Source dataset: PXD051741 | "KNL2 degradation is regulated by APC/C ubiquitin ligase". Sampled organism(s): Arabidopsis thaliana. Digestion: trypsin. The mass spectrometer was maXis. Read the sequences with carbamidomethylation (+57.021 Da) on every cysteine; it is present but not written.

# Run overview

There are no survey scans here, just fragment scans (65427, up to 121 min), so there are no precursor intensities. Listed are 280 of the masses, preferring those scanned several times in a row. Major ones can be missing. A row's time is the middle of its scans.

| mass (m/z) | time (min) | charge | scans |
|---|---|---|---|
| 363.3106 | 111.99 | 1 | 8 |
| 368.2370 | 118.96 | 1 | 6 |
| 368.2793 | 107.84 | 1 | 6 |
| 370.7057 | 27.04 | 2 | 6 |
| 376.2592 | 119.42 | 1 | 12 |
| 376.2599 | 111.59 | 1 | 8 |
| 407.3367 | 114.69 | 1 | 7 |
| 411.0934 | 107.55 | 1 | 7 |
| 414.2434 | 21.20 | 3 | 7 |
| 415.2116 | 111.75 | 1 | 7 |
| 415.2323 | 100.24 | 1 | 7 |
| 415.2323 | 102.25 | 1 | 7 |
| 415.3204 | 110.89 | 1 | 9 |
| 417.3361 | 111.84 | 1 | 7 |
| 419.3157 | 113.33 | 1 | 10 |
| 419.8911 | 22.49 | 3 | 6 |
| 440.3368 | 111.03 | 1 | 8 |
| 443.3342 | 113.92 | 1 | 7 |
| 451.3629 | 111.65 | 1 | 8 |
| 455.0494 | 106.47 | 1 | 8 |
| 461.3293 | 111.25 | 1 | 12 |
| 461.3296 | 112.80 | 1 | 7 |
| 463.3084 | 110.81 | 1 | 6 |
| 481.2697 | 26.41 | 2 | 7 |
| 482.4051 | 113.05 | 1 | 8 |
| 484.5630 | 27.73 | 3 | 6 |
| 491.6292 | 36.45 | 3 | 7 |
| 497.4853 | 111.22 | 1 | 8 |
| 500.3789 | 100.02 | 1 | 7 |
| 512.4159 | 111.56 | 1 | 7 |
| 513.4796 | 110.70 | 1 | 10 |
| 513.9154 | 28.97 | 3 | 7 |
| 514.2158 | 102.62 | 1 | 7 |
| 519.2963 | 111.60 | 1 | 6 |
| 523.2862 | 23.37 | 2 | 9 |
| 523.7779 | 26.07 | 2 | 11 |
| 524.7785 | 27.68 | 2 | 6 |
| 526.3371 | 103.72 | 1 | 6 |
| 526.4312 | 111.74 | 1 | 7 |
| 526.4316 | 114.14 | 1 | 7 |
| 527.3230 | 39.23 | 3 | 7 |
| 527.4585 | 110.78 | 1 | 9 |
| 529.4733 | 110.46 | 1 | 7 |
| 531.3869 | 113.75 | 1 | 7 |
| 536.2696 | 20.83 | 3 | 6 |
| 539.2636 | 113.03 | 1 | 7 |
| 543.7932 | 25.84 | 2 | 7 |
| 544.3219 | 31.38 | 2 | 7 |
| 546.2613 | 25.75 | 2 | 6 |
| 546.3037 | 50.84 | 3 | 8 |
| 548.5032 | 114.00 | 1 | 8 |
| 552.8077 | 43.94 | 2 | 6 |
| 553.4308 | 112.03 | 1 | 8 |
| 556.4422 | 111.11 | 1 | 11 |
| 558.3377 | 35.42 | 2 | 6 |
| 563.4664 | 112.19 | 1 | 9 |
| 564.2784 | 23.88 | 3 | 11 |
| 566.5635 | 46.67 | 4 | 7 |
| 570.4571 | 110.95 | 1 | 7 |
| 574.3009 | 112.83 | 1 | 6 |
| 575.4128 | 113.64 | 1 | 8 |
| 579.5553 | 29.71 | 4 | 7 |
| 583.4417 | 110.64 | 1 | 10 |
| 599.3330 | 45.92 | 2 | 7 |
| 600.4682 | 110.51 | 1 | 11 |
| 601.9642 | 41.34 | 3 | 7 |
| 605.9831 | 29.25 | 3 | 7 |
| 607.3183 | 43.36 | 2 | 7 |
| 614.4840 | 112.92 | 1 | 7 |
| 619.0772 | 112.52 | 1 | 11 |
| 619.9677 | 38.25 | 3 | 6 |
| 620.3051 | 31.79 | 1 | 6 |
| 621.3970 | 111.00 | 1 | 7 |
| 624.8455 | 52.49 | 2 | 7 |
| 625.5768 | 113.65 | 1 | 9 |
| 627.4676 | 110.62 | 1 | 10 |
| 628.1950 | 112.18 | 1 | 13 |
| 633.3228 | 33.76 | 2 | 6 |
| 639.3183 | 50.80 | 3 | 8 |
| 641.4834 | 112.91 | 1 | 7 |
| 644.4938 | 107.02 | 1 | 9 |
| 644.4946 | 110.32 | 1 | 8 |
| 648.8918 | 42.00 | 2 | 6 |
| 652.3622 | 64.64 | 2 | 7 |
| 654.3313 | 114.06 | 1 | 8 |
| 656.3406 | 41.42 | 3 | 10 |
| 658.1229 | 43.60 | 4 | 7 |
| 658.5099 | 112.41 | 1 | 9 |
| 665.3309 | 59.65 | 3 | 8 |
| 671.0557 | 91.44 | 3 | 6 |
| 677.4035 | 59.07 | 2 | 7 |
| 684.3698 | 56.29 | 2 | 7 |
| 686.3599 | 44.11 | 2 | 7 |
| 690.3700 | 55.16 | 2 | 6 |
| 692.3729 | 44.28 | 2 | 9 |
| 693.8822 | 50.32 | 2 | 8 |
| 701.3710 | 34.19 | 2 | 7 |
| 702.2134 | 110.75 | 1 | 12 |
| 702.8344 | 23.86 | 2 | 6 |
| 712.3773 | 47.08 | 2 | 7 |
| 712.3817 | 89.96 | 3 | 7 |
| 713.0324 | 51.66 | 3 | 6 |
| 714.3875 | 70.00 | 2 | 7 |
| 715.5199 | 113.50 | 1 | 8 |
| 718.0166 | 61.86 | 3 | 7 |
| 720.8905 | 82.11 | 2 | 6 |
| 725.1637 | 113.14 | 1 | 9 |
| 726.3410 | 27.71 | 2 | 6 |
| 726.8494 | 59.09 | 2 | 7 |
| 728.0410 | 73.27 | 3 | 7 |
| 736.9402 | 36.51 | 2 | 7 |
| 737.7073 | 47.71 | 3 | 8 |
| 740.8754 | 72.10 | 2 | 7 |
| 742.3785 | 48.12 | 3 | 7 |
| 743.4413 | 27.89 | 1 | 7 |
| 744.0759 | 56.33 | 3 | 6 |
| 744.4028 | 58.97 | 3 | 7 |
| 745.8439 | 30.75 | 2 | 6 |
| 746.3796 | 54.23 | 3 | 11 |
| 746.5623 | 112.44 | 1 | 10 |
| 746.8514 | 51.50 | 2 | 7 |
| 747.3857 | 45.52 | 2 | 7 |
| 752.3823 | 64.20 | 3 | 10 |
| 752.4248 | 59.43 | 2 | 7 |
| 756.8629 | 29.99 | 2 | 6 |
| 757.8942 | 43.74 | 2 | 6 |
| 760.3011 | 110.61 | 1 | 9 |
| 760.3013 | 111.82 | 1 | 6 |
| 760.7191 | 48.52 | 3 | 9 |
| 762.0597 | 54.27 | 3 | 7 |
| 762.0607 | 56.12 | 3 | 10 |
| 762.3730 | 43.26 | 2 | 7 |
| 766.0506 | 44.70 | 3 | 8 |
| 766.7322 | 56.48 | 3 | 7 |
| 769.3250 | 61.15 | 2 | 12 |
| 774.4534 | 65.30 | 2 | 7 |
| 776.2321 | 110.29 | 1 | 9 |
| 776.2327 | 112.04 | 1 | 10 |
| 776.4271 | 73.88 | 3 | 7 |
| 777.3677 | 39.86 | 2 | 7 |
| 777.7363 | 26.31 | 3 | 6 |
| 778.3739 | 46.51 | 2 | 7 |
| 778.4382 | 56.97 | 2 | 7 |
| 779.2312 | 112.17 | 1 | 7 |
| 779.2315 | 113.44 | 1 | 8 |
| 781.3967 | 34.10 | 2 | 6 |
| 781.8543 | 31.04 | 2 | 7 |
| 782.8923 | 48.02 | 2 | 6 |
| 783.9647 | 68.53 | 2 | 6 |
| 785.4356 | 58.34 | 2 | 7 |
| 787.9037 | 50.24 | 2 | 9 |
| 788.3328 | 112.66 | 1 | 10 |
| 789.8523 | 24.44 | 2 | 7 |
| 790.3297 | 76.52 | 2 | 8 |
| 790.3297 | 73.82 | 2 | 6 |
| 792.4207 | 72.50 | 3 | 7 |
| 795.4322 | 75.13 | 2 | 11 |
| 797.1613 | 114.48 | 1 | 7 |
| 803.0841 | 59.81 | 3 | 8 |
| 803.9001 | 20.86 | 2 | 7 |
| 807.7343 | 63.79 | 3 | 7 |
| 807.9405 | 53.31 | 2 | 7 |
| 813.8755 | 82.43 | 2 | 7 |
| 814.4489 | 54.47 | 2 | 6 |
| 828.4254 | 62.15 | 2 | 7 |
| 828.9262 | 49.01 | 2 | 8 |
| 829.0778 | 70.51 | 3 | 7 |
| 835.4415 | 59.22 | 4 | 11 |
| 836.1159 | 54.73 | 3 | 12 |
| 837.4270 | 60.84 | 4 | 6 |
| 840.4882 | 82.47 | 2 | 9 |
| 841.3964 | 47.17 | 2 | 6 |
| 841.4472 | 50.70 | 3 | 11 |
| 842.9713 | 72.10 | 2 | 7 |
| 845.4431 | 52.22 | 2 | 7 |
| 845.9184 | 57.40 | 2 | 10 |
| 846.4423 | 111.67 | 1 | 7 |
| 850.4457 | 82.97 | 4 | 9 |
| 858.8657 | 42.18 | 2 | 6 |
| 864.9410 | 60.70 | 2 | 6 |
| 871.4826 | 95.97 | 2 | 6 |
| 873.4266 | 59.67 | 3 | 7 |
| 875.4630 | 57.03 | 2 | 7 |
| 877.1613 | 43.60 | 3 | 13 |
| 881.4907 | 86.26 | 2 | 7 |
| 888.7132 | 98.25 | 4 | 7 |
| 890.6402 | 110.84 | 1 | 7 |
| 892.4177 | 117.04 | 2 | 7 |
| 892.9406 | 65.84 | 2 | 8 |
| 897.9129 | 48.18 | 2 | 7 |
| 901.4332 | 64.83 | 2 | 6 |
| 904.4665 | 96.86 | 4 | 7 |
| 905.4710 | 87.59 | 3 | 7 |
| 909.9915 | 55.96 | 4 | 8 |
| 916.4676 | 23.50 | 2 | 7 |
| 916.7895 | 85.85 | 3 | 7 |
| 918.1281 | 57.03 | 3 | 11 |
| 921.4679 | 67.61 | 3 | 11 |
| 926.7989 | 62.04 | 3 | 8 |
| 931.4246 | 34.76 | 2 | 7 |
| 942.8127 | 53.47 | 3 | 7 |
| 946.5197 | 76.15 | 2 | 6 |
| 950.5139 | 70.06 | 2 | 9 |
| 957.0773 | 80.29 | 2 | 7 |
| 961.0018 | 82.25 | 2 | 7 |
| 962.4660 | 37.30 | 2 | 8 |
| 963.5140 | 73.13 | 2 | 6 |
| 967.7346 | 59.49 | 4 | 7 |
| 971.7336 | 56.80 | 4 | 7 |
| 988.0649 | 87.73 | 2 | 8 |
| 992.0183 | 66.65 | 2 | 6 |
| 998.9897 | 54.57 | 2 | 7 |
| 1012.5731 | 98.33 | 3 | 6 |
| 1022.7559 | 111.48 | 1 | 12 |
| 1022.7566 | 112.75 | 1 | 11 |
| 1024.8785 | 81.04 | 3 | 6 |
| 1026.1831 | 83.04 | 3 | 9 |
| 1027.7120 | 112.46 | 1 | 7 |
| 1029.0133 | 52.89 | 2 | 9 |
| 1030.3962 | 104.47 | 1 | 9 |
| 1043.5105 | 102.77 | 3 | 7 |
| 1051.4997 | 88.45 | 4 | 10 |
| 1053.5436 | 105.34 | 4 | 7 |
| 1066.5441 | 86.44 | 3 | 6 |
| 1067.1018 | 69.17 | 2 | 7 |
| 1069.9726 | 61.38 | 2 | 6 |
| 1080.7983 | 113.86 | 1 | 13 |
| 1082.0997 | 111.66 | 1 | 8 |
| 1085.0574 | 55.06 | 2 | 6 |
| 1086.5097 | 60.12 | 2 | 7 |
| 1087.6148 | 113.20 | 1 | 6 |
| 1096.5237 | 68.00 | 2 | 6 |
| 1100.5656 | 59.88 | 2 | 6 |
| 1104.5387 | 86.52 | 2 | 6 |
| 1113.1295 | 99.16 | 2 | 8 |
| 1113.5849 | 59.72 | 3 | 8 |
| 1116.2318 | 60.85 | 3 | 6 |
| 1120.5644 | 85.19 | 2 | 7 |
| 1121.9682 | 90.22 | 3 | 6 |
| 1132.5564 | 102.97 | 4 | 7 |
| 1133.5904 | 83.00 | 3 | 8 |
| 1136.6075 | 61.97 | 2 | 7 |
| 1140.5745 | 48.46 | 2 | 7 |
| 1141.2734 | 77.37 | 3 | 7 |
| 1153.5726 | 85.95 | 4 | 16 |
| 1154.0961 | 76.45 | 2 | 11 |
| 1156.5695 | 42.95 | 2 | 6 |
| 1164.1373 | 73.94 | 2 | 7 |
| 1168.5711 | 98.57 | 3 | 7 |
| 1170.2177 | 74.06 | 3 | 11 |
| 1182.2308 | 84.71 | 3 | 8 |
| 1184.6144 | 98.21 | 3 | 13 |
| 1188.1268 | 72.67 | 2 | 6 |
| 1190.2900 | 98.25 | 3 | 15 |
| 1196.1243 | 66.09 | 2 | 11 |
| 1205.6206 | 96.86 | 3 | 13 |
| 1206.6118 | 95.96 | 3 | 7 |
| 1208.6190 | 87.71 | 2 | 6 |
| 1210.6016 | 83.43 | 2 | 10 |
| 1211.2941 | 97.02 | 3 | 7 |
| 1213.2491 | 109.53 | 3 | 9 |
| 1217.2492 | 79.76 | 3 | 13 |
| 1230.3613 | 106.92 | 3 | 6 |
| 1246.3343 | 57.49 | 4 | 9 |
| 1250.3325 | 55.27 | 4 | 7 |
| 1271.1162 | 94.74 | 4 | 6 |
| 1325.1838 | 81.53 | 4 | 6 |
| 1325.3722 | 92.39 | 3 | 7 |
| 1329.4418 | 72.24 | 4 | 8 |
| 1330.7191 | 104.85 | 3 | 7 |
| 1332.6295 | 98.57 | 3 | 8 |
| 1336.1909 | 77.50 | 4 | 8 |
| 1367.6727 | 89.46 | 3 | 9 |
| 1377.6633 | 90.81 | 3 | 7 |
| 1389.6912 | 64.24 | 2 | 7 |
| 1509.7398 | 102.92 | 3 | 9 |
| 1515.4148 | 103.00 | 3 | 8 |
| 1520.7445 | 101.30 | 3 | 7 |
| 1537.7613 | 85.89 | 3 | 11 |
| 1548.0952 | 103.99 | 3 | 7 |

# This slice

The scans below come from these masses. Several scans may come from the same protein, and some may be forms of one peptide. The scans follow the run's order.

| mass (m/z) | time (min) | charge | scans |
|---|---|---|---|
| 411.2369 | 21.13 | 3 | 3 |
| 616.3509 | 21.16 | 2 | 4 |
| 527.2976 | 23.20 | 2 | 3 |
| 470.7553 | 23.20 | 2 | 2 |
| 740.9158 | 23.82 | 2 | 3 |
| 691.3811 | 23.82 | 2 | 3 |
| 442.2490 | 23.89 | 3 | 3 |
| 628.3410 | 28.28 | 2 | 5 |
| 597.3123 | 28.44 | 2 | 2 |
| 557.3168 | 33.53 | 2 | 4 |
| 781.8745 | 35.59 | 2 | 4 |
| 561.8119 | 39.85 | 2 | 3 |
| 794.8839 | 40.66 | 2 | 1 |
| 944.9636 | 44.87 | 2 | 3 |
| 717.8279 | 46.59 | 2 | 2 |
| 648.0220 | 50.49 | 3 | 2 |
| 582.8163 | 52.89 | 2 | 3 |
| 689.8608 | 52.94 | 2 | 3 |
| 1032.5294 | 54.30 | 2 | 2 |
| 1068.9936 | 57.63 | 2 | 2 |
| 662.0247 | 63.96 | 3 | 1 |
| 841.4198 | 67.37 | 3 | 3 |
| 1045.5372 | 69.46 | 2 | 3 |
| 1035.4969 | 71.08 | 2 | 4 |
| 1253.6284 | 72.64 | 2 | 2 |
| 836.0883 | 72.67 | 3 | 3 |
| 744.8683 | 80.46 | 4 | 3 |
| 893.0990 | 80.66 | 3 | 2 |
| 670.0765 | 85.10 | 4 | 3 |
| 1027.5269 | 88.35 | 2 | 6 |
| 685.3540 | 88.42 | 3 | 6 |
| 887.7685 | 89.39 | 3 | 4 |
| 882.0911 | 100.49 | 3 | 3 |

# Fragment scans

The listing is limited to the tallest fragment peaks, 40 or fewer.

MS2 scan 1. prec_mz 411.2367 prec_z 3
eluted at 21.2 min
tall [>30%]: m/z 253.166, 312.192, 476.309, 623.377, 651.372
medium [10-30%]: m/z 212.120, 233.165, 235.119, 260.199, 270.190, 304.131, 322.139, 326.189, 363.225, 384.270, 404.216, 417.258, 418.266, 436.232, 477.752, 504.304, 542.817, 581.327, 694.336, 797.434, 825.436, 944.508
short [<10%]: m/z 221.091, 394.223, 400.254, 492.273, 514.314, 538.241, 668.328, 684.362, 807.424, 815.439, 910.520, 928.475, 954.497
Peak assignments: 260.20 y2, 418.27 y4, 581.33 y5, 815.44 y7, 542.82 y9^2+, 417.26 b3, 514.31 b4, 651.37 b5, 326.19 b5^2+, 436.23 b7^2+, 400.25 y4-H2O, 797.43 y7-H2O, 954.50 b8-H2O, 477.75 b8-H2O^2+, 233.17 a2, 623.38 a5, 221.09 YG internal, 235.12 PH internal, 270.19 LR internal, 304.13 YGT-H2O internal, 322.14 YGT internal, 504.30 LRPH internal
Assignment: FLRPHYGTLK
Probability correct: 0.99
Alternatives: nothing close
Source protein: 26S proteasome non-ATPase regulatory subunit 2 homolog A (RPN1A, Q9SIV2)

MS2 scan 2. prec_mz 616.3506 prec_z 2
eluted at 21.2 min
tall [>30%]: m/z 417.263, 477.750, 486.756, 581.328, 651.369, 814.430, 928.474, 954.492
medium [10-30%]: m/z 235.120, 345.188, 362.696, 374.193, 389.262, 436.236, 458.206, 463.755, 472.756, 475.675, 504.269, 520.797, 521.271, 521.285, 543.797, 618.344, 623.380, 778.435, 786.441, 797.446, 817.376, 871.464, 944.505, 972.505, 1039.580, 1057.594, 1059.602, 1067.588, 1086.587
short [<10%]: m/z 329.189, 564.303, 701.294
Same neutral mass as scan 1, in a different charge state and at about the same time. Shared peaks include scan 1's b3, b5, b7^2+ and y5.
Peak assignments: 581.33 y5, 417.26 b3, 651.37 b5, 814.43 b6, 871.46 b7, 436.24 b7^2+, 972.51 b8, 486.76 b8^2+, 564.30 y5-NH3, 797.45 y7-H2O, 954.49 b8-H2O, 477.75 b8-H2O^2+, 1067.59 b9-H2O, 389.26 a3, 623.38 a5, 786.44 a6, 944.51 a8, 235.12 PH internal
Assignment: FLRPHYGTLK
Probability correct: 0.99
Alternatives: nothing close
Source protein: 26S proteasome non-ATPase regulatory subunit 2 homolog A (RPN1A, Q9SIV2)

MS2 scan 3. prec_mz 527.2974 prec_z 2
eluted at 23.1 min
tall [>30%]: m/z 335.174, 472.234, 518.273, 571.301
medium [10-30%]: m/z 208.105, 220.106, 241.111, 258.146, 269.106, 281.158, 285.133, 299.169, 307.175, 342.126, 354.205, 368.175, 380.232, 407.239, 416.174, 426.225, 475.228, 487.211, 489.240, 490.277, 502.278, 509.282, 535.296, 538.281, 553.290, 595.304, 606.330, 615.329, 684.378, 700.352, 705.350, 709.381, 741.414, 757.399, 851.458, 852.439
Peak assignments: 335.17 y3, 472.23 y4, 571.30 y5, 684.38 y6, 741.41 y7, 852.44 y8-NH3, 299.17 QGL internal, 368.18 VHM internal, 407.24 GLVH internal
Assignment: IAQGLVHMGK
Probability correct: 0.99
Alternatives: nothing close
Source protein: 26S proteasome non-ATPase regulatory subunit 2 homolog A (RPN1A, Q9SIV2)

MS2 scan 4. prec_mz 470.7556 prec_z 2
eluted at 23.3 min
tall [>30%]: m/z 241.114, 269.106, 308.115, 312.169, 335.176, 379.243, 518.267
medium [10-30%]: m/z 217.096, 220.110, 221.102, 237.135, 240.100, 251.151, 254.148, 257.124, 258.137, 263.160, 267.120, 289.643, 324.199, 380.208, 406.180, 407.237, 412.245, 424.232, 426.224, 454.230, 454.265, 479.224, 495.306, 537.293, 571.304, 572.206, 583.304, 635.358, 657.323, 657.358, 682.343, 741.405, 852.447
Against scan 3, this peptide measures about 113.08 Da lighter. Recurring here: that scan's y3, y5 and y7.
Peak assignments: 335.18 y3, 571.30 y5, 741.41 y7, 257.12 b3, 852.45 y8-NH3, 240.10 b3-NH3
Assignment: AQGLVHMGK
Probability correct: 0.95
Alternatives: nothing close
Source protein: 26S proteasome non-ATPase regulatory subunit 2 homolog A (RPN1A, Q9SIV2)

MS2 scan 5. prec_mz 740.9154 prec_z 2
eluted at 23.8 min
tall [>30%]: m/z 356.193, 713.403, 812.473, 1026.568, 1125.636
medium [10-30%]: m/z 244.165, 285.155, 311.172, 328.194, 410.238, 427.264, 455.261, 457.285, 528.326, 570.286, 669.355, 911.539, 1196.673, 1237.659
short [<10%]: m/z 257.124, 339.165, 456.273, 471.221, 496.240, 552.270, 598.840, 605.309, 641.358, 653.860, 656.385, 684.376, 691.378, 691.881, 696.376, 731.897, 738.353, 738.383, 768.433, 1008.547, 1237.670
Peak assignments: 244.17 y2, 457.29 y4, 528.33 y5, 656.39 y6, 713.40 y7, 812.47 y8, 911.54 y9, 456.27 y9^2+, 1026.57 y10, 1125.64 y11, 1196.67 y12, 598.84 y12^2+, 691.38 y14^2+, 285.16 b3, 356.19 b4, 455.26 b5, 570.29 b6, 669.36 b7, 768.43 b8, 1237.66 b13, 696.38 y7-NH3, 1008.55 y10-H2O, 653.86 y13-H2O^2+, 339.17 b4-NH3, 552.27 b6-H2O, 427.26 a5, 641.36 a7, 257.12 GQA internal, 691.88 y14^2+ 13C
Assignment: VGQAVDVVGQAGRPK
Probability correct: 0.99
Alternatives: nothing close
Source protein: 26S proteasome non-ATPase regulatory subunit 2 homolog A (RPN1A, Q9SIV2) (or a close relative)

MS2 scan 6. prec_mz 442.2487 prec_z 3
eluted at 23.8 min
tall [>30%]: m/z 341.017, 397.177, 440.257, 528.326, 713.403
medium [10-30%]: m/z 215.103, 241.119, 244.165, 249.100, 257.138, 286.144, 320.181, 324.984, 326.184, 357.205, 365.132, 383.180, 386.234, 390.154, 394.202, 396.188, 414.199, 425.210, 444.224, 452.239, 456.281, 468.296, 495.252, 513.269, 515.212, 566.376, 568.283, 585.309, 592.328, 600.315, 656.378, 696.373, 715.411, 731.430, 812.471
Compared with scan 5, this peptide measures about 156.09 Da lighter. Recurring here: scan 5's y2, y5, y6, y7, y8 and y9^2+. Moved by the same mass: that scan's b6 to 414.20 (b4 here), b7 to 513.27 (b5 here).
Peak assignments: 244.17 y2, 528.33 y5, 656.38 y6, 713.40 y7, 357.21 y7^2+, 812.47 y8, 456.28 y9^2+, 414.20 b4, 513.27 b5, 440.26 y4-NH3, 320.18 y6-NH3^2+, 696.37 y7-NH3, 396.19 b4-H2O, 397.18 b4-NH3, 495.25 b5-H2O, 215.10 VD internal
Assignment: QAVDVVGQAGRPK
Probability correct: 0.99
Alternatives: nothing close
Source protein: 26S proteasome non-ATPase regulatory subunit 2 homolog A (RPN1A, Q9SIV2) (or a close relative)

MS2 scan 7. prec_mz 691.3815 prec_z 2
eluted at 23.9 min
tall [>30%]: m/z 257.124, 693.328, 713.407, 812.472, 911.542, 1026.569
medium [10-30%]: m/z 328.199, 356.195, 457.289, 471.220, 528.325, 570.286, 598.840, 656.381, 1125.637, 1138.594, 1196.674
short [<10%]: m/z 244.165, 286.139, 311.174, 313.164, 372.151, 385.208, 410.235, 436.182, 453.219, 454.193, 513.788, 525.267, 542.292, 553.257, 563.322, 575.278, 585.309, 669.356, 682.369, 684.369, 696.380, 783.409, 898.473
Relative to scan 6, the neutral mass is about 57.02 Da heavier. Shared peaks include that scan's y2, y5, y6, y7 and y8. Shifted by that mass: scan 6's b4 to 471.22 (b5 here), b5 to 570.29 (b6 here).
Peak assignments: 244.17 y2, 457.29 y4, 528.33 y5, 656.38 y6, 713.41 y7, 812.47 y8, 911.54 y9, 1026.57 y10, 513.79 y10^2+, 1125.64 y11, 563.32 y11^2+, 1196.67 y12, 598.84 y12^2+, 257.12 b3, 356.20 b4, 471.22 b5, 570.29 b6, 669.36 b7, 1138.59 b12, 696.38 y7-NH3, 454.19 b5-NH3, 553.26 b6-NH3, 328.20 a4, 542.29 a6, 682.37 precursor-H2O^2+, 286.14 AVD internal, 385.21 AVDV internal
Assignment: GQAVDVVGQAGRPK
Probability correct: 0.99
Alternatives: nothing close
Source protein: 26S proteasome non-ATPase regulatory subunit 2 homolog A (RPN1A, Q9SIV2) (or a close relative)

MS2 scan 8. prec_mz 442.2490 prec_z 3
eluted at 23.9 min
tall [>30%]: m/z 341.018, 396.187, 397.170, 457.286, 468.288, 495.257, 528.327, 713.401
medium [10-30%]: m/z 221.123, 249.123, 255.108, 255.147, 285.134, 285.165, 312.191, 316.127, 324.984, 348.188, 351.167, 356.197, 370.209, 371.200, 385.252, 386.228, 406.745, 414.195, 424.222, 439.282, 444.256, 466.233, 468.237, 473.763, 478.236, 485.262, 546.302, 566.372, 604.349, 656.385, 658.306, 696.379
The same precursor as scan 6 and at about the same time. Recurring here: scan 6's b4, y5, y6 and y7.
Peak assignments: 457.29 y4, 528.33 y5, 656.39 y6, 713.40 y7, 406.75 y8^2+, 414.20 b4, 696.38 y7-NH3, 396.19 b4-H2O, 397.17 b4-NH3, 495.26 b5-H2O, 285.17 AGR internal
Assignment: QAVDVVGQAGRPK
Probability correct: 0.99
Alternatives: nothing close
Source protein: 26S proteasome non-ATPase regulatory subunit 2 homolog A (RPN1A, Q9SIV2) (or a close relative)

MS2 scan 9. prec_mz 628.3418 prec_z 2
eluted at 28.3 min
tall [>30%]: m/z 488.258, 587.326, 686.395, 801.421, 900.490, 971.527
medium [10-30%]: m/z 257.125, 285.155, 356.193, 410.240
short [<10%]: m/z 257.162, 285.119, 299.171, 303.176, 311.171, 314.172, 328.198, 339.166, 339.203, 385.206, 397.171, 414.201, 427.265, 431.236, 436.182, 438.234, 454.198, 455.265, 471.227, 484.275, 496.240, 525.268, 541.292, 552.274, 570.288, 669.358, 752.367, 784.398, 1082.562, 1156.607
Relative to scan 5, this peptide measures about 225.15 Da lighter. Recurring here: that scan's b3, b4, b5, b6 and b7. Shifted by that mass: that scan's y5 to 303.18 (y3 here), y6 to 431.24 (y4 here), y7 to 488.26 (y5 here), y8 to 587.33 (y6 here), y9 to 686.40 (y7 here).
Peak assignments: 303.18 y3, 431.24 y4, 488.26 y5, 587.33 y6, 686.40 y7, 801.42 y8, 900.49 y9, 971.53 y10, 1156.61 y12, 285.16 b3, 356.19 b4, 455.27 b5, 570.29 b6, 669.36 b7, 471.23 y5-NH3, 784.40 y8-NH3, 1082.56 y11-NH3, 541.29 y11-H2O^2+, 339.17 b4-NH3, 438.23 b5-NH3, 552.27 b6-H2O, 257.16 a3, 328.20 a4, 427.27 a5, 257.13 GQA internal, 299.17 QAV internal, 314.17 VDV internal, 385.21 AVDV internal, 414.20 QAVD internal
Assignment: VGQAVDVVGQAGR
Probability correct: 0.99
Alternatives: nothing close
Source protein: 26S proteasome non-ATPase regulatory subunit 2 homolog A (RPN1A, Q9SIV2) (or a close relative)

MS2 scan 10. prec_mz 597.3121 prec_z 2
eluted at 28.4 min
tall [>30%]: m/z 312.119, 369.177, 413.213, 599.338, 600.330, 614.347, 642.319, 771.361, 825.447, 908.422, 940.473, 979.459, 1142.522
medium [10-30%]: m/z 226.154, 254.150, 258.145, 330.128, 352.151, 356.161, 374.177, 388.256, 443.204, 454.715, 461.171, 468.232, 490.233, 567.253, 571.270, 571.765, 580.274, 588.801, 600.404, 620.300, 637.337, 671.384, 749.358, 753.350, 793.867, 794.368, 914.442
Peak assignments: 388.26 y3, 614.35 y5, 825.45 y7, 940.47 y8, 254.15 b2, 369.18 b3, 580.27 b5, 258.15 y2-NH3, 352.15 b3-NH3, 226.15 a2, 588.80 precursor-NH3^2+
Assignment: [Delta:H(2)C(2)]-VQDPNPELQK
Probability correct: 0.40
Alternatives: nothing close
Source protein: 26S proteasome non-ATPase regulatory subunit 2 homolog A (RPN1A, Q9SIV2) (or a close relative), if the peptide is right

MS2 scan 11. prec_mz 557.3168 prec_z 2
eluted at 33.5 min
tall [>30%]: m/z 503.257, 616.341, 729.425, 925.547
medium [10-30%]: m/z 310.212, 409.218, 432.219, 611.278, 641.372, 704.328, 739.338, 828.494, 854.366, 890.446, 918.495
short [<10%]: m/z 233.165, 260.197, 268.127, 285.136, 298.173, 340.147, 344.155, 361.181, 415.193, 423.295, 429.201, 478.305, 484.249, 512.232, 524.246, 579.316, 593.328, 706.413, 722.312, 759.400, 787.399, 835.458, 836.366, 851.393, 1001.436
Peak assignments: 361.18 y3, 432.22 y4, 503.26 y5, 616.34 y6, 729.43 y7, 828.49 y8, 925.55 y9, 344.16 y3-NH3, 415.19 y4-NH3, 268.13 b3-H2O, 310.21 PVL internal, 423.30 PVLL internal
Assignment: STPVLLAAGER
Probability correct: 0.99
Alternatives: nothing close
Source protein: 26S proteasome non-ATPase regulatory subunit 2 homolog A (RPN1A, Q9SIV2) (or a close relative)

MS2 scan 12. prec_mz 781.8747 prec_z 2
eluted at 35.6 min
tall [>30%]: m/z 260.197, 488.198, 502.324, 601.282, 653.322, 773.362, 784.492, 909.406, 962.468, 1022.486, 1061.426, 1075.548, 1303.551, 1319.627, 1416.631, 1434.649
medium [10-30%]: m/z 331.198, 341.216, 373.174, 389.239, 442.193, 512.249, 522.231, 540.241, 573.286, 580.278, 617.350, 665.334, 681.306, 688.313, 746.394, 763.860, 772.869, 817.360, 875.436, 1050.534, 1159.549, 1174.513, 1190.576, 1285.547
Peak assignments: 260.20 y2, 389.24 y3, 502.32 y4, 617.35 y5, 746.39 y6, 875.44 y7, 962.47 y8, 1075.55 y9, 1190.58 y10, 1319.63 y11, 1434.65 y12, 373.17 b3, 488.20 b4, 601.28 b5, 688.31 b6, 817.36 b7, 1061.43 b9, 1174.51 b10, 1303.55 b11, 1416.63 b12, 1285.55 b11-H2O, 573.29 a5, 772.87 precursor-H2O^2+, 773.36 precursor-NH3^2+
Assignment: KDEDLSEEDLELK
Probability correct: 0.99
Alternatives: nothing close
Source protein: 26S proteasome non-ATPase regulatory subunit 2 homolog A (RPN1A, Q9SIV2)
Another precursor seems to contribute: SLDSHIEDQFASGR (2+, m/z 781.36): 540.24 b5, 653.32 b6, 665.33 y6, 909.41 y8, 1022.49 y9, 1159.55 y10

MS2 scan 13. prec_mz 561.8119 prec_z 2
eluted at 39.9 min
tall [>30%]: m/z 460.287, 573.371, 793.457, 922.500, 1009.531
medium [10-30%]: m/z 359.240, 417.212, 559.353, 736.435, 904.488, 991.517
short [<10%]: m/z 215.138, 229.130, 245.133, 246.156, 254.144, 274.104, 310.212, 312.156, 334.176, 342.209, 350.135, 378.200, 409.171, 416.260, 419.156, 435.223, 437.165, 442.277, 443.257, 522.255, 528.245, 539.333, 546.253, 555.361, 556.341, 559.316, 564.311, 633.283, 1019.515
Peak assignments: 246.16 y2, 359.24 y3, 460.29 y4, 573.37 y5, 736.44 y6, 793.46 y7, 922.50 y8, 1009.53 y9, 229.13 y2-NH3, 342.21 y3-NH3, 442.28 y4-H2O, 443.26 y4-NH3, 555.36 y5-H2O, 556.34 y5-NH3, 904.49 y8-H2O, 991.52 y9-H2O, 312.16 b3-H2O, 215.14 LT internal, 274.10 SEG internal, 334.18 GYL internal, 350.14 EGY internal, 378.20 YLT internal, 435.22 GYLT internal, 437.17 SEGY internal
Assignment: LSEGYLTLAR
Probability correct: 0.99
Alternatives: nothing close
Source protein: 26S proteasome non-ATPase regulatory subunit 2 homolog A (RPN1A, Q9SIV2) (or a close relative)

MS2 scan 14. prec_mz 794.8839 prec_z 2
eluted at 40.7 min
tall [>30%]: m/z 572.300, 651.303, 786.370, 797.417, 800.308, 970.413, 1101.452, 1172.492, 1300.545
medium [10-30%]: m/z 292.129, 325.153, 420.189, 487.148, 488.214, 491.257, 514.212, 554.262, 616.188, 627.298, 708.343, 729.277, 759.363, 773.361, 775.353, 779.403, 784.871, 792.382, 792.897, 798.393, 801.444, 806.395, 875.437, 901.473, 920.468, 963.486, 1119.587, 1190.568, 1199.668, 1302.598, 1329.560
Peak assignments: none
Assignment: none found

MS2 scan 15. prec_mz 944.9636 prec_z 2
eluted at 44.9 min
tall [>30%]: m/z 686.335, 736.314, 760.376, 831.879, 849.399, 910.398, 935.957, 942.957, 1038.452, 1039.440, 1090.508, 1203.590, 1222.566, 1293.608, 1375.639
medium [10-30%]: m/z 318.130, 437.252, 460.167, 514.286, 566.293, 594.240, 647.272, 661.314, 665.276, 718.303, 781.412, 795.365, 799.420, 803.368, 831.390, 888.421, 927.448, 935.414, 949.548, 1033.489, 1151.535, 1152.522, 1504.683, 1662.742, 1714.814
Peak assignments: 437.25 y3, 566.29 y4, 760.38 y6, 1033.49 y8, 1090.51 y9, 1203.59 y10, 1375.64 y12, 1504.68 y13, 803.37 y14^2+, 1662.74 y15, 831.88 y15^2+, 888.42 y16^2+, 514.29 b5, 686.34 b7, 799.42 b8, 1714.81 b16, 781.41 b8-H2O, 935.96 precursor-H2O^2+
Assignment: LIGTEGDIGSWGHEYVR
Probability correct: 0.99
Alternatives: nothing close
Source protein: 26S proteasome non-ATPase regulatory subunit 2 homolog A (RPN1A, Q9SIV2)

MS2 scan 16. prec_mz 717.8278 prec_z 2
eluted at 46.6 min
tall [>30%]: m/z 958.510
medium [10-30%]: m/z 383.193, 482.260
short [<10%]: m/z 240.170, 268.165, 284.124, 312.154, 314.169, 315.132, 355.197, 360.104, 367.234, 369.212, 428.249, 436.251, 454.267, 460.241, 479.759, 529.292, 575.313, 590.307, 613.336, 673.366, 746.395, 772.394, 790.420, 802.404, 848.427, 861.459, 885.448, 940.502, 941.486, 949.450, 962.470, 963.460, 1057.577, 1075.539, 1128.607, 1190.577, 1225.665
Against scan 12, the neutral mass is about 128.09 Da lighter. The peaks in common include that scan's y6, y8 and y10. Moved by the same mass: that scan's b4 to 360.10 (b3 here).
Peak assignments: 746.40 y6, 962.47 y8, 1190.58 y10, 360.10 b3
Assignment: DEDLSEEDLELK
Probability correct: 0.90
Alternatives: nothing close
Source protein: 26S proteasome non-ATPase regulatory subunit 2 homolog A (RPN1A, Q9SIV2)

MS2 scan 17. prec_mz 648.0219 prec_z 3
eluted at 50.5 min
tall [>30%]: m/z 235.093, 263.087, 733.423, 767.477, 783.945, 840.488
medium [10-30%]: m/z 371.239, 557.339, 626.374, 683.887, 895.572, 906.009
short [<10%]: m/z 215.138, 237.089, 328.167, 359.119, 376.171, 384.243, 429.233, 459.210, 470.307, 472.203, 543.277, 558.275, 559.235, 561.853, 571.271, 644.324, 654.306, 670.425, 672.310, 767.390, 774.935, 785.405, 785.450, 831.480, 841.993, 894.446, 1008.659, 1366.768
Peak assignments: 371.24 y3, 470.31 y4, 557.34 y5, 670.43 y6, 767.48 y7, 384.24 y7^2+, 895.57 y8, 1008.66 y9, 561.85 y10^2+, 626.37 y11^2+, 1366.77 y12, 683.89 y12^2+, 733.42 y13^2+, 783.95 y14^2+, 840.49 y15^2+, 906.01 y16^2+, 263.09 b2, 376.17 b3, 774.94 y14-H2O^2+, 831.48 y15-H2O^2+, 459.21 b4-H2O, 558.28 b5-H2O, 235.09 a2, 215.14 LT internal, 359.12 DEN internal, 429.23 LTVD internal, 472.20 DENL internal
Assignment: MMLTVDENLKPLSVPVR
Probability correct: 0.99
Alternatives: nothing close
Source protein: 26S proteasome non-ATPase regulatory subunit 2 homolog A (RPN1A, Q9SIV2)

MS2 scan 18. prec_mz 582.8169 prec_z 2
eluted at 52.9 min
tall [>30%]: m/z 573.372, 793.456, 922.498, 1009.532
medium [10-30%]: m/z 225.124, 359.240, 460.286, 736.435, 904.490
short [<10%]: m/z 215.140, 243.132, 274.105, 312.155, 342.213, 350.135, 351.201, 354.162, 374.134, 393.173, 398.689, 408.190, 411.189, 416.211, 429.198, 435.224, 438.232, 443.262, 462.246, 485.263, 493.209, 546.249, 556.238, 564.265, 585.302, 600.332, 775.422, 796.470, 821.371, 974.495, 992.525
Relative to scan 13, the neutral mass is about 42.01 Da heavier. Shared peaks include scan 13's y3, y4, y5, y6, y7, y8 and y9.
Peak assignments: 359.24 y3, 460.29 y4, 573.37 y5, 736.44 y6, 793.46 y7, 922.50 y8, 1009.53 y9, 243.13 b2, 429.20 b4, 342.21 y3-NH3, 443.26 y4-NH3, 904.49 y8-H2O, 225.12 b2-H2O, 354.16 b3-H2O, 411.19 b4-H2O, 215.14 a2, 274.11 SEG internal, 350.14 EGY internal, 435.22 GYLT internal
Assignment: [Acetyl]-LSEGYLTLAR
Probability correct: 0.85
Alternatives: nothing close
Source protein: 26S proteasome non-ATPase regulatory subunit 2 homolog A (RPN1A, Q9SIV2) (or a close relative)

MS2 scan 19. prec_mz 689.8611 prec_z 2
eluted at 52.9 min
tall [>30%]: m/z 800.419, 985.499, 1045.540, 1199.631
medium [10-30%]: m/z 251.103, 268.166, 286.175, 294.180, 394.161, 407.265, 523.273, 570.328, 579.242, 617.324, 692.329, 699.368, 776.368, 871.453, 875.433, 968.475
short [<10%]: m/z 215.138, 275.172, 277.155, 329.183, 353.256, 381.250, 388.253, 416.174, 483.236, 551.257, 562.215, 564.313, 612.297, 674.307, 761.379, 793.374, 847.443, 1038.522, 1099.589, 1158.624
Peak assignments: 551.26 b5, 776.37 b8, 875.43 b9, 1045.54 b11, 523.27 b11^2+, 1158.62 b12, 847.44 a9
Assignment: GDIHQGPAVLGLAM
Probability correct: 0.40
Alternatives: GDIHQGPAVIGLAM, probability 0.40
The sequence fits with Ile and with Leu.
Source protein: 26S proteasome non-ATPase regulatory subunit 2 homolog A (RPN1A, Q9SIV2) (or a close relative), if the peptide is right

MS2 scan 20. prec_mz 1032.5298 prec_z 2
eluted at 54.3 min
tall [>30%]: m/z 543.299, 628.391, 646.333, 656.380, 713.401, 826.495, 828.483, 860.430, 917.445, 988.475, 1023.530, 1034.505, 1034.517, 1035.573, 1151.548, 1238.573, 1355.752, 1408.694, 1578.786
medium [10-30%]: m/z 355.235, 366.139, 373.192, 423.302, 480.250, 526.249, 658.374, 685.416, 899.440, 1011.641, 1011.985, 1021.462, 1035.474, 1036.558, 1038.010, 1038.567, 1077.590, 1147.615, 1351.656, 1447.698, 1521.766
Peak assignments: 860.43 y7, 917.45 y8, 988.48 y9, 1151.55 y10, 1238.57 y11, 1351.66 y12, 1408.69 y13, 1521.77 y14, 1578.79 y15, 355.24 b4, 543.30 b6, 656.38 b7, 713.40 b8, 826.50 b9, 1147.62 b12, 899.44 y8-H2O, 1023.53 precursor-H2O^2+, 373.19 GAIM internal
Assignment: IGAIMGLGISYAGSQNDQIR
Probability correct: 0.99
Alternatives: nothing close
Source protein: 26S proteasome non-ATPase regulatory subunit 2 homolog A (RPN1A, Q9SIV2)

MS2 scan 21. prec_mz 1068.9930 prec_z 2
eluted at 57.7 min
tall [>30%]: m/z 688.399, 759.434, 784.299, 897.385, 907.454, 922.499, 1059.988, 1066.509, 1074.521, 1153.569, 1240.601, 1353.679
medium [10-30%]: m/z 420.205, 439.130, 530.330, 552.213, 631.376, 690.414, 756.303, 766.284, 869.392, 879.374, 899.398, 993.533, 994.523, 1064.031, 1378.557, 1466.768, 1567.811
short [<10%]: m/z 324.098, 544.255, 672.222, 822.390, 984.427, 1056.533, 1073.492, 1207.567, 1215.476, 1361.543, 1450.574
Peak assignments: 530.33 y5, 631.38 y6, 688.40 y7, 759.43 y8, 922.50 y9, 993.53 y10, 1153.57 y11, 1240.60 y12, 1353.68 y13, 1466.77 y14, 1567.81 y15, 907.45 y17^2+, 324.10 b2, 439.13 b3, 784.30 b6, 897.39 b7, 984.43 b8, 1215.48 b10, 1378.56 b11, 766.28 b6-H2O, 879.37 b7-H2O, 756.30 a6, 869.39 a7, 1059.99 precursor-H2O^2+
Assignment: YCDMTLLSCAYAGTGNVLK
Probability correct: 0.99
Alternatives: nothing close
Source protein: 26S proteasome non-ATPase regulatory subunit 2 homolog A (RPN1A, Q9SIV2) (or a close relative)

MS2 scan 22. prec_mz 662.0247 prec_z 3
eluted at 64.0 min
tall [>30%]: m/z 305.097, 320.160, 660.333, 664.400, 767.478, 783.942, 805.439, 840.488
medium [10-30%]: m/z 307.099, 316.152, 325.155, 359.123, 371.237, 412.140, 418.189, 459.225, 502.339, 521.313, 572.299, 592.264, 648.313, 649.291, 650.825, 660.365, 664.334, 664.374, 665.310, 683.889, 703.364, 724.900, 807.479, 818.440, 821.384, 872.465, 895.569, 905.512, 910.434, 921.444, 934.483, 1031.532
Peak assignments: 371.24 y3, 767.48 y7, 895.57 y8, 683.89 y12^2+, 783.94 y14^2+, 840.49 y15^2+, 305.10 b2, 418.19 b3, 724.90 y13-NH3^2+, 316.15 TVD internal
Assignment: [Delta:H(2)C(2)]-MM[Oxidation]LTVDENLKPLSVPVR
Probability correct: 0.20
Alternatives: [Delta:H(2)C(2)]-M[Oxidation]MLTVDENLKPLSVPVR, probability 0.15
These differ only in where the modification sits.
Source protein: 26S proteasome non-ATPase regulatory subunit 2 homolog A (RPN1A, Q9SIV2), if the peptide is right

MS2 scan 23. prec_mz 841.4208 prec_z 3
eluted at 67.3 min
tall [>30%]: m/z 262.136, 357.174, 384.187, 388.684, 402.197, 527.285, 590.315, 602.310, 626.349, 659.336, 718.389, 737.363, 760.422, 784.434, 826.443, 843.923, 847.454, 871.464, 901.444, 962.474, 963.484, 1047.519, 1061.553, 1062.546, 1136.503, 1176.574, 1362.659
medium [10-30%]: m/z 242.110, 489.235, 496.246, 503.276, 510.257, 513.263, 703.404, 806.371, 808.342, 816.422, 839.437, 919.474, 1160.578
Peak assignments: 262.14 y2, 503.28 y4, 590.32 y5, 703.40 y6, 760.42 y7, 847.45 y8, 962.47 y9, 1061.55 y10, 1176.57 y11, 1362.66 y12, 402.20 b5, 489.24 b6, 602.31 b7, 659.34 b8, 806.37 b9, 1047.52 b11, 1160.58 b12, 242.11 b3-H2O, 384.19 b5-H2O, 901.44 b10-H2O, 357.17 QLD internal
Assignment: TSAAASLGM[Oxidation]IQLWDVDSGLSQLDK
Probability correct: 0.99
Alternatives: nothing close
Source protein: 26S proteasome non-ATPase regulatory subunit 2 homolog A (RPN1A, Q9SIV2)

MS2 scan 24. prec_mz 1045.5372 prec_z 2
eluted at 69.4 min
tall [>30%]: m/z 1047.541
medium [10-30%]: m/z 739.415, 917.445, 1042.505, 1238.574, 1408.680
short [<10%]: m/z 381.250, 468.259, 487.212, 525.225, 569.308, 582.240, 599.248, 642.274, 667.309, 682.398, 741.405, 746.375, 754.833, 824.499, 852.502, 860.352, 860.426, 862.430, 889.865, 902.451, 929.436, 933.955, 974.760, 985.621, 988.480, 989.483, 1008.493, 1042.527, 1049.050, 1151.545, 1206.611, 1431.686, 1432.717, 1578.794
Relative to scan 20, this peptide measures about 26.01 Da heavier. Shared peaks include scan 20's y7, y8, y9, y10, y11, y13 and y15. Moved by the same mass: scan 20's b4 to 381.25, b6 to 569.31, b7 to 682.40, b8 to 739.42, b9 to 852.50.
Peak assignments: 860.43 y7, 917.45 y8, 988.48 y9, 1151.55 y10, 1238.57 y11, 1408.68 y13, 1578.79 y15, 381.25 b4, 569.31 b6, 682.40 b7, 739.42 b8, 852.50 b9
Assignment: [Delta:H(2)C(2)]-IGAIMGLGISYAGSQNDQIR
Probability correct: 0.85
Alternatives: nothing close
Source protein: 26S proteasome non-ATPase regulatory subunit 2 homolog A (RPN1A, Q9SIV2)

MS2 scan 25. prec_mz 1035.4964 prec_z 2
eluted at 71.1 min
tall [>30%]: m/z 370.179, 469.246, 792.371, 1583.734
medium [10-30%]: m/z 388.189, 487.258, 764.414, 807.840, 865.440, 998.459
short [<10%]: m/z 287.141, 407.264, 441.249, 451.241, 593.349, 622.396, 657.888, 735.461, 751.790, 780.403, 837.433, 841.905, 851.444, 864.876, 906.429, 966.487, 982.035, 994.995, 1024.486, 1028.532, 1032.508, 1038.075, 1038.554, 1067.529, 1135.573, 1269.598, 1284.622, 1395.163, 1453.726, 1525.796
Peak assignments: 407.26 y3, 593.35 y4, 764.41 y6, 851.44 y7, 1284.62 y12, 1583.73 y15, 792.37 y15^2+, 841.91 y16^2+, 287.14 b2, 388.19 b3, 487.26 b4, 370.18 b3-H2O, 469.25 b4-H2O
Assignment: [Delta:H(2)C(2)]-LM[Oxidation]TVPSDSTTGSSGNWLFK
Probability correct: 0.40
Alternatives: nothing close
Source protein: 26S proteasome non-ATPase regulatory subunit 2 homolog A (RPN1A, Q9SIV2), if the peptide is right

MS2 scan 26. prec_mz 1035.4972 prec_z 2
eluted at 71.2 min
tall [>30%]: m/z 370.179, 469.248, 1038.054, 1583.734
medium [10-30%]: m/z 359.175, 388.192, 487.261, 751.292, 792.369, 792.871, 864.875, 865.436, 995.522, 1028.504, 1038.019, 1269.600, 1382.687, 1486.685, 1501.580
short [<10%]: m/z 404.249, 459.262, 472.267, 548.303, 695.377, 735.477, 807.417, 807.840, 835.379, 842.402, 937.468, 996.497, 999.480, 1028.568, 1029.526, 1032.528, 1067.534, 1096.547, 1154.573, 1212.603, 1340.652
Peak assignments: 1096.55 y10, 1486.69 y14, 1583.73 y15, 792.37 y15^2+, 388.19 b3, 487.26 b4, 370.18 b3-H2O, 469.25 b4-H2O, 459.26 a4, 792.87 y15^2+ 13C
Assignment: [Delta:H(2)C(2)]-LM[Oxidation]TVPSDSTTGSSGNWLFK
Probability correct: 0.40
Alternatives: nothing close
Source protein: 26S proteasome non-ATPase regulatory subunit 2 homolog A (RPN1A, Q9SIV2), if the peptide is right

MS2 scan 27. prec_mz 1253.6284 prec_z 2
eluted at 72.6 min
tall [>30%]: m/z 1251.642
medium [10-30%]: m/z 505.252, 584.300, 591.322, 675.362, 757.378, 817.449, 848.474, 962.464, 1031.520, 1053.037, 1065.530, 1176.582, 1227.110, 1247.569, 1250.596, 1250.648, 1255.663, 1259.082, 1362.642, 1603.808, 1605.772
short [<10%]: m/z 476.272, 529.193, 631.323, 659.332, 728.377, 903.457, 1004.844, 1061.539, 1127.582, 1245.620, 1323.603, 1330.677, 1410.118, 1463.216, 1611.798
Compared with scan 23, this peptide measures about 16.00 Da lighter. The peaks in common include that scan's b8, y9, y10, y11 and y12. Moved by the same mass: that scan's b11 to 1031.52.
Peak assignments: 962.46 y9, 1061.54 y10, 1176.58 y11, 1362.64 y12, 1603.81 y14, 1053.04 y19^2+, 659.33 b8, 903.46 b10, 1031.52 b11, 1330.68 b13, 584.30 b7-H2O, 1127.58 b12-NH3
Assignment: TSAAASLGMIQLWDVDSGLSQLDK
Probability correct: 0.90
Alternatives: nothing close
Source protein: 26S proteasome non-ATPase regulatory subunit 2 homolog A (RPN1A, Q9SIV2)

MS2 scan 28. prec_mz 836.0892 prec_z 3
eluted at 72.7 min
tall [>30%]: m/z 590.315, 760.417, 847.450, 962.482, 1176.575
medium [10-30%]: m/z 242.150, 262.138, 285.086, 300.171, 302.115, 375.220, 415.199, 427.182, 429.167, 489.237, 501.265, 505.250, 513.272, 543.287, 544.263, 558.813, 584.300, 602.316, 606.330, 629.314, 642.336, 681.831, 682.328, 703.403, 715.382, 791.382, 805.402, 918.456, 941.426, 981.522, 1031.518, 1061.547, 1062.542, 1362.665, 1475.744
Same neutral mass as scan 27, at another charge and at about the same time. Shared peaks include that scan's b11, y9, y10, y11 and y12.
Peak assignments: 262.14 y2, 375.22 y3, 590.32 y5, 703.40 y6, 760.42 y7, 847.45 y8, 962.48 y9, 1061.55 y10, 1176.58 y11, 1362.67 y12, 681.83 y12^2+, 1475.74 y13, 489.24 b6, 602.32 b7, 1031.52 b11, 584.30 b7-H2O, 242.15 IQ internal, 300.17 LW internal, 302.12 WD internal, 415.20 LWD internal, 682.33 y12^2+ 13C
Assignment: TSAAASLGMIQLWDVDSGLSQLDK
Probability correct: 0.99
Alternatives: nothing close
Source protein: 26S proteasome non-ATPase regulatory subunit 2 homolog A (RPN1A, Q9SIV2)

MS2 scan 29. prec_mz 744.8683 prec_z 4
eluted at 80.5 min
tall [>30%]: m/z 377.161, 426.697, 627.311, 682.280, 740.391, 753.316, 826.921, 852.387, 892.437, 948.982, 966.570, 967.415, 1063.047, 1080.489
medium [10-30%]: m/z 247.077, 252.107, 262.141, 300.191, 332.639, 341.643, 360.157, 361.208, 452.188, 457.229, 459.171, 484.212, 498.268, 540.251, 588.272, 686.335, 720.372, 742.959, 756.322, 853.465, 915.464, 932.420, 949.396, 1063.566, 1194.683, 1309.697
Peak assignments: 262.14 y2, 361.21 y3, 498.27 y4, 627.31 y5, 740.39 y6, 853.47 y7, 966.57 y8, 1194.68 y10, 1309.70 y11, 826.92 y14^2+, 892.44 y15^2+, 948.98 y16^2+, 1063.05 y18^2+, 252.11 b2, 452.19 b4, 682.28 b6, 341.64 b6^2+, 753.32 b7, 377.16 b7^2+, 852.39 b8, 426.70 b8^2+, 967.42 b9, 484.21 b9^2+, 1080.49 b10, 1063.57 y9-H2O, 332.64 b6-H2O^2+, 949.40 b9-H2O, 360.16 LMD internal, 457.23 VEDL internal, 459.17 DVED internal
Assignment: HNAETEAVDLLMDVEDLDLLLEHVDK
Probability correct: 0.99
Alternatives: nothing close
Source protein: 26S proteasome non-ATPase regulatory subunit 2 homolog A (RPN1A, Q9SIV2)

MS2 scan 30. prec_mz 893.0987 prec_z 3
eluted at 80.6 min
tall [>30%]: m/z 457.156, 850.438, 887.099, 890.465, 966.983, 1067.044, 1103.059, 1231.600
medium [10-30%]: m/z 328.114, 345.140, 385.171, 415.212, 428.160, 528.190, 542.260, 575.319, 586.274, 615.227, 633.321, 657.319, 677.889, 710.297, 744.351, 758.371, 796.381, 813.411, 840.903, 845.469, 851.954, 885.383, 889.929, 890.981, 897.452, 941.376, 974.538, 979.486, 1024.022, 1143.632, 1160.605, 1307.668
Peak assignments: 415.21 y3, 633.32 y5, 845.47 y7, 851.95 y14^2+, 966.98 y16^2+, 1067.04 y18^2+, 1231.60 y21^2+, 345.14 b3, 328.11 b3-NH3, 457.16 b4-NH3, 528.19 b5-NH3, 615.23 b6-NH3, 887.10 precursor-H2O^3+
Assignment: QSEEASIDDLM[Oxidation]ELVQQIVAFHMK
Probability correct: 0.90
Alternatives: nothing close
Source protein: 26S proteasome non-ATPase regulatory subunit 2 homolog A (RPN1A, Q9SIV2)

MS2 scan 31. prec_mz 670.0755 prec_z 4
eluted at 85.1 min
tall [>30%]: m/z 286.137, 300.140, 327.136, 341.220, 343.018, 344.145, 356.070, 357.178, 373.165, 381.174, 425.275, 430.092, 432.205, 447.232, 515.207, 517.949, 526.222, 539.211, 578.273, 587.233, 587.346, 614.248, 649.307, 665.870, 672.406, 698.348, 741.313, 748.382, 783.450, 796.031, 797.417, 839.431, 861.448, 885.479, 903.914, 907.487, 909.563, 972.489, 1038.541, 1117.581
Peak assignments: 578.27 y4, 649.31 y5, 748.38 y6, 861.45 y7, 1117.58 y9, 972.49 y8-NH3, 327.14 b3-H2O, 614.25 b6-H2O, 344.15 IDD internal
Assignment: QSEEASIDDLMELVQQIVAFHM[Oxidation]K
Probability correct: 0.60
Alternatives: nothing close
Source protein: 26S proteasome non-ATPase regulatory subunit 2 homolog A (RPN1A, Q9SIV2), if the peptide is right

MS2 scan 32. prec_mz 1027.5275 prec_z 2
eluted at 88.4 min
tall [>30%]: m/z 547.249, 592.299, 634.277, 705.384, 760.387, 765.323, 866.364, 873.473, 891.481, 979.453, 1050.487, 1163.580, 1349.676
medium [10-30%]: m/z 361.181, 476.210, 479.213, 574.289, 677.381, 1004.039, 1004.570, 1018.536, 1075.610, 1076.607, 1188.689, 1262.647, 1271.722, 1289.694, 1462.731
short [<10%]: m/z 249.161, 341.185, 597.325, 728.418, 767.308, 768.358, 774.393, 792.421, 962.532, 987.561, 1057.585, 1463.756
Peak assignments: 361.18 y3, 476.21 y4, 547.25 y5, 634.28 y6, 765.32 y7, 866.36 y8, 979.45 y9, 1050.49 y10, 1163.58 y11, 1262.65 y12, 1349.68 y13, 479.21 b4, 592.30 b5, 705.38 b6, 792.42 b7, 891.48 b8, 1004.57 b9, 1075.61 b10, 1188.69 b11, 574.29 b5-H2O, 774.39 b7-H2O, 873.47 b8-H2O, 1057.59 b10-H2O, 1271.72 b12-H2O, 249.16 a2, 1018.54 precursor-H2O^2+, 1076.61 b10 13C
Assignment: YLSDILSVLALTMSADGER
Probability correct: 0.99
Alternatives: nothing close
Source protein: 26S proteasome non-ATPase regulatory subunit 2 homolog A (RPN1A, Q9SIV2)

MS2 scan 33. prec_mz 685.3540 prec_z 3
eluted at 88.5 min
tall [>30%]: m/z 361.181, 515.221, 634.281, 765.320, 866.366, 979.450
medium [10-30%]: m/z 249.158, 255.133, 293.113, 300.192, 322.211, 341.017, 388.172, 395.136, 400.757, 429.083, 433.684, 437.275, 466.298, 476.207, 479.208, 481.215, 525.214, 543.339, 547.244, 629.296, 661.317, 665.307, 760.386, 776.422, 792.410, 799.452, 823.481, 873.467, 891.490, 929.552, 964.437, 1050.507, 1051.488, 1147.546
Same neutral mass as scan 32, in a different charge state and at about the same time. The peaks in common include that scan's y3, y4, y5, y6, y7, y8, y9 and y10.
Peak assignments: 361.18 y3, 476.21 y4, 547.24 y5, 634.28 y6, 765.32 y7, 866.37 y8, 433.68 y8^2+, 979.45 y9, 1050.51 y10, 479.21 b4, 792.41 b7, 891.49 b8, 481.22 y9-H2O^2+, 873.47 b8-H2O, 249.16 a2, 300.19 LSV internal
Assignment: YLSDILSVLALTMSADGER
Probability correct: 0.99
Alternatives: nothing close
Source protein: 26S proteasome non-ATPase regulatory subunit 2 homolog A (RPN1A, Q9SIV2)

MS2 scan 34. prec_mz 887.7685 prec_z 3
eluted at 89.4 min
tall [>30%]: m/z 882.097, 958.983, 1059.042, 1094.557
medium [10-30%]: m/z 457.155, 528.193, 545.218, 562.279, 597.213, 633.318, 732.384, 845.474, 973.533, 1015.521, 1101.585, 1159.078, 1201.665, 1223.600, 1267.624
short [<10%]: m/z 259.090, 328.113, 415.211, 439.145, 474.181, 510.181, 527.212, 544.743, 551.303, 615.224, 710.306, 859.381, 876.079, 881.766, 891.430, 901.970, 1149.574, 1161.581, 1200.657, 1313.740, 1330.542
Compared with scan 30, the neutral mass is about 15.99 Da lighter. Shared peaks include scan 30's y3, y5 and y7. Shifted by that mass, divided by the ion's charge: scan 30's y16^2+ to 958.98, y18^2+ to 1059.04, y21^2+ to 1223.60.
Peak assignments: 415.21 y3, 562.28 y4, 633.32 y5, 732.38 y6, 845.47 y7, 973.53 y8, 1101.59 y9, 551.30 y9^2+, 1200.66 y10, 1313.74 y11, 958.98 y16^2+, 1015.52 y17^2+, 1059.04 y18^2+, 1094.56 y19^2+, 1159.08 y20^2+, 1223.60 y21^2+, 474.18 b4, 545.22 b5, 328.11 b3-NH3, 457.16 b4-NH3, 527.21 b5-H2O, 528.19 b5-NH3, 615.22 b6-NH3, 1330.54 b12-H2O, 881.77 precursor-H2O^3+, 882.10 precursor-NH3^3+, 259.09 EE internal
Assignment: QSEEASIDDLMELVQQIVAFHMK
Probability correct: 0.99
Alternatives: nothing close
Source protein: 26S proteasome non-ATPase regulatory subunit 2 homolog A (RPN1A, Q9SIV2)

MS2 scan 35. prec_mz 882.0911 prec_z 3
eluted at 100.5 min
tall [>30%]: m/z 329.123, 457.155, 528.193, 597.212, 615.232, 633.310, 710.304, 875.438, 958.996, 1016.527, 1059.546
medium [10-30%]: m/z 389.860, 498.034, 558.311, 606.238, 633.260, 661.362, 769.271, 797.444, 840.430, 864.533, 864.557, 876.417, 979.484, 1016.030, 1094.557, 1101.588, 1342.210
Against scan 34, the neutral mass is about 17.03 Da lighter. The peaks in common include scan 34's y5, y9, y16^2+ and y19^2+. Moved by the same mass: scan 34's b4 to 457.16, b5 to 528.19.
Peak assignments: 633.31 y5, 1101.59 y9, 959.00 y16^2+, 1094.56 y19^2+, 457.16 b4, 528.19 b5, 615.23 b6, 597.21 b6-H2O, 710.30 b7-H2O, 876.42 precursor-NH3^3+
Assignment: [Gln->pyro-Glu]-QSEEASIDDLMELVQQIVAFHMK
Probability correct: 0.90
Alternatives: nothing close
Source protein: 26S proteasome non-ATPase regulatory subunit 2 homolog A (RPN1A, Q9SIV2)

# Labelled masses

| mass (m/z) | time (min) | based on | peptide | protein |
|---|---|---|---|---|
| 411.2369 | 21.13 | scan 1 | FLRPHYGTLK | RPN1A |
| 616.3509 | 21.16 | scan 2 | FLRPHYGTLK | RPN1A |
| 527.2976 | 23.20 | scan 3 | IAQGLVHMGK | RPN1A |
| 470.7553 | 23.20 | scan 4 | AQGLVHMGK | RPN1A |
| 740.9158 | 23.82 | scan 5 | VGQAVDVVGQAGRPK | RPN1A (or a close relative) |
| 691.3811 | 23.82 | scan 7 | GQAVDVVGQAGRPK | RPN1A (or a close relative) |
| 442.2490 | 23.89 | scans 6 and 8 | QAVDVVGQAGRPK | RPN1A (or a close relative) |
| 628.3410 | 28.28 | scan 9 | VGQAVDVVGQAGR | RPN1A (or a close relative) |
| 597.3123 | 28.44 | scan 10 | [Delta:H(2)C(2)]-VQDPNPELQK (only a guess) | RPN1A (or a close relative), if the peptide is right |
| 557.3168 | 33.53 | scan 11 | STPVLLAAGER | RPN1A (or a close relative) |
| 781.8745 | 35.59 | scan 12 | KDEDLSEEDLELK | RPN1A |
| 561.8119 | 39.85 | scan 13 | LSEGYLTLAR | RPN1A (or a close relative) |
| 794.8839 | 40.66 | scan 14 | no label | - |
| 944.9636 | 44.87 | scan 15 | LIGTEGDIGSWGHEYVR | RPN1A |
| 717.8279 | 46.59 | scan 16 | DEDLSEEDLELK | RPN1A |
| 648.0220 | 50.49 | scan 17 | MMLTVDENLKPLSVPVR | RPN1A |
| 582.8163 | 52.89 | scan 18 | [Acetyl]-LSEGYLTLAR | RPN1A (or a close relative) |
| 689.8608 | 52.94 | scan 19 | GDIHQGPAVLGLAM (only a guess) | RPN1A (or a close relative), if the peptide is right |
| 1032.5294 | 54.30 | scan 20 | IGAIMGLGISYAGSQNDQIR | RPN1A |
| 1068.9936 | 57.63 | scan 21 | YCDMTLLSCAYAGTGNVLK | RPN1A (or a close relative) |
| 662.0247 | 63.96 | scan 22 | [Delta:H(2)C(2)]-MM[Oxidation]LTVDENLKPLSVPVR (only a guess) | RPN1A, if the peptide is right |
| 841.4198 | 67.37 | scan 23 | TSAAASLGM[Oxidation]IQLWDVDSGLSQLDK | RPN1A |
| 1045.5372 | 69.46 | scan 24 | [Delta:H(2)C(2)]-IGAIMGLGISYAGSQNDQIR | RPN1A |
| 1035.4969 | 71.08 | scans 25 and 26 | [Delta:H(2)C(2)]-LM[Oxidation]TVPSDSTTGSSGNWLFK (only a guess) | RPN1A, if the peptide is right |
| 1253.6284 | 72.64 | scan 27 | TSAAASLGMIQLWDVDSGLSQLDK | RPN1A |
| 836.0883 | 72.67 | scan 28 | TSAAASLGMIQLWDVDSGLSQLDK | RPN1A |
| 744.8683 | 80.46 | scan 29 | HNAETEAVDLLMDVEDLDLLLEHVDK | RPN1A |
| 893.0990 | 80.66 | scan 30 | QSEEASIDDLM[Oxidation]ELVQQIVAFHMK | RPN1A |
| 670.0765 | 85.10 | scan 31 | QSEEASIDDLMELVQQIVAFHM[Oxidation]K (uncertain) | RPN1A, if the peptide is right |
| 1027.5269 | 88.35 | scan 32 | YLSDILSVLALTMSADGER | RPN1A |
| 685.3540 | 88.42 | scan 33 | YLSDILSVLALTMSADGER | RPN1A |
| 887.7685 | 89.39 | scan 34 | QSEEASIDDLMELVQQIVAFHMK | RPN1A |
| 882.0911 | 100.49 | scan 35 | [Gln->pyro-Glu]-QSEEASIDDLMELVQQIVAFHMK | RPN1A |

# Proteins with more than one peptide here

- Scans 1, 2, 3, 4, 5, 6, 7, 8, 9, 11, 12, 13, 15, 16, 17, 18, 20, 21, 23, 24, 27, 28, 29, 30, 32, 33, 34 and 35: 19 peptides of 26S proteasome non-ATPase regulatory subunit 2 homolog A (RPN1A, Q9SIV2). These scans cover residues 35-47, 92-101, 115-133, 140-156, 170-218, 325-334, 413-436, 484-503, 595-613, 746-755, 811-842 and 851-861 of its 891 residues. 7 of the peptides could also come from a close relative. Scans 10, 19, 22, 25, 26 and 31 may belong here too.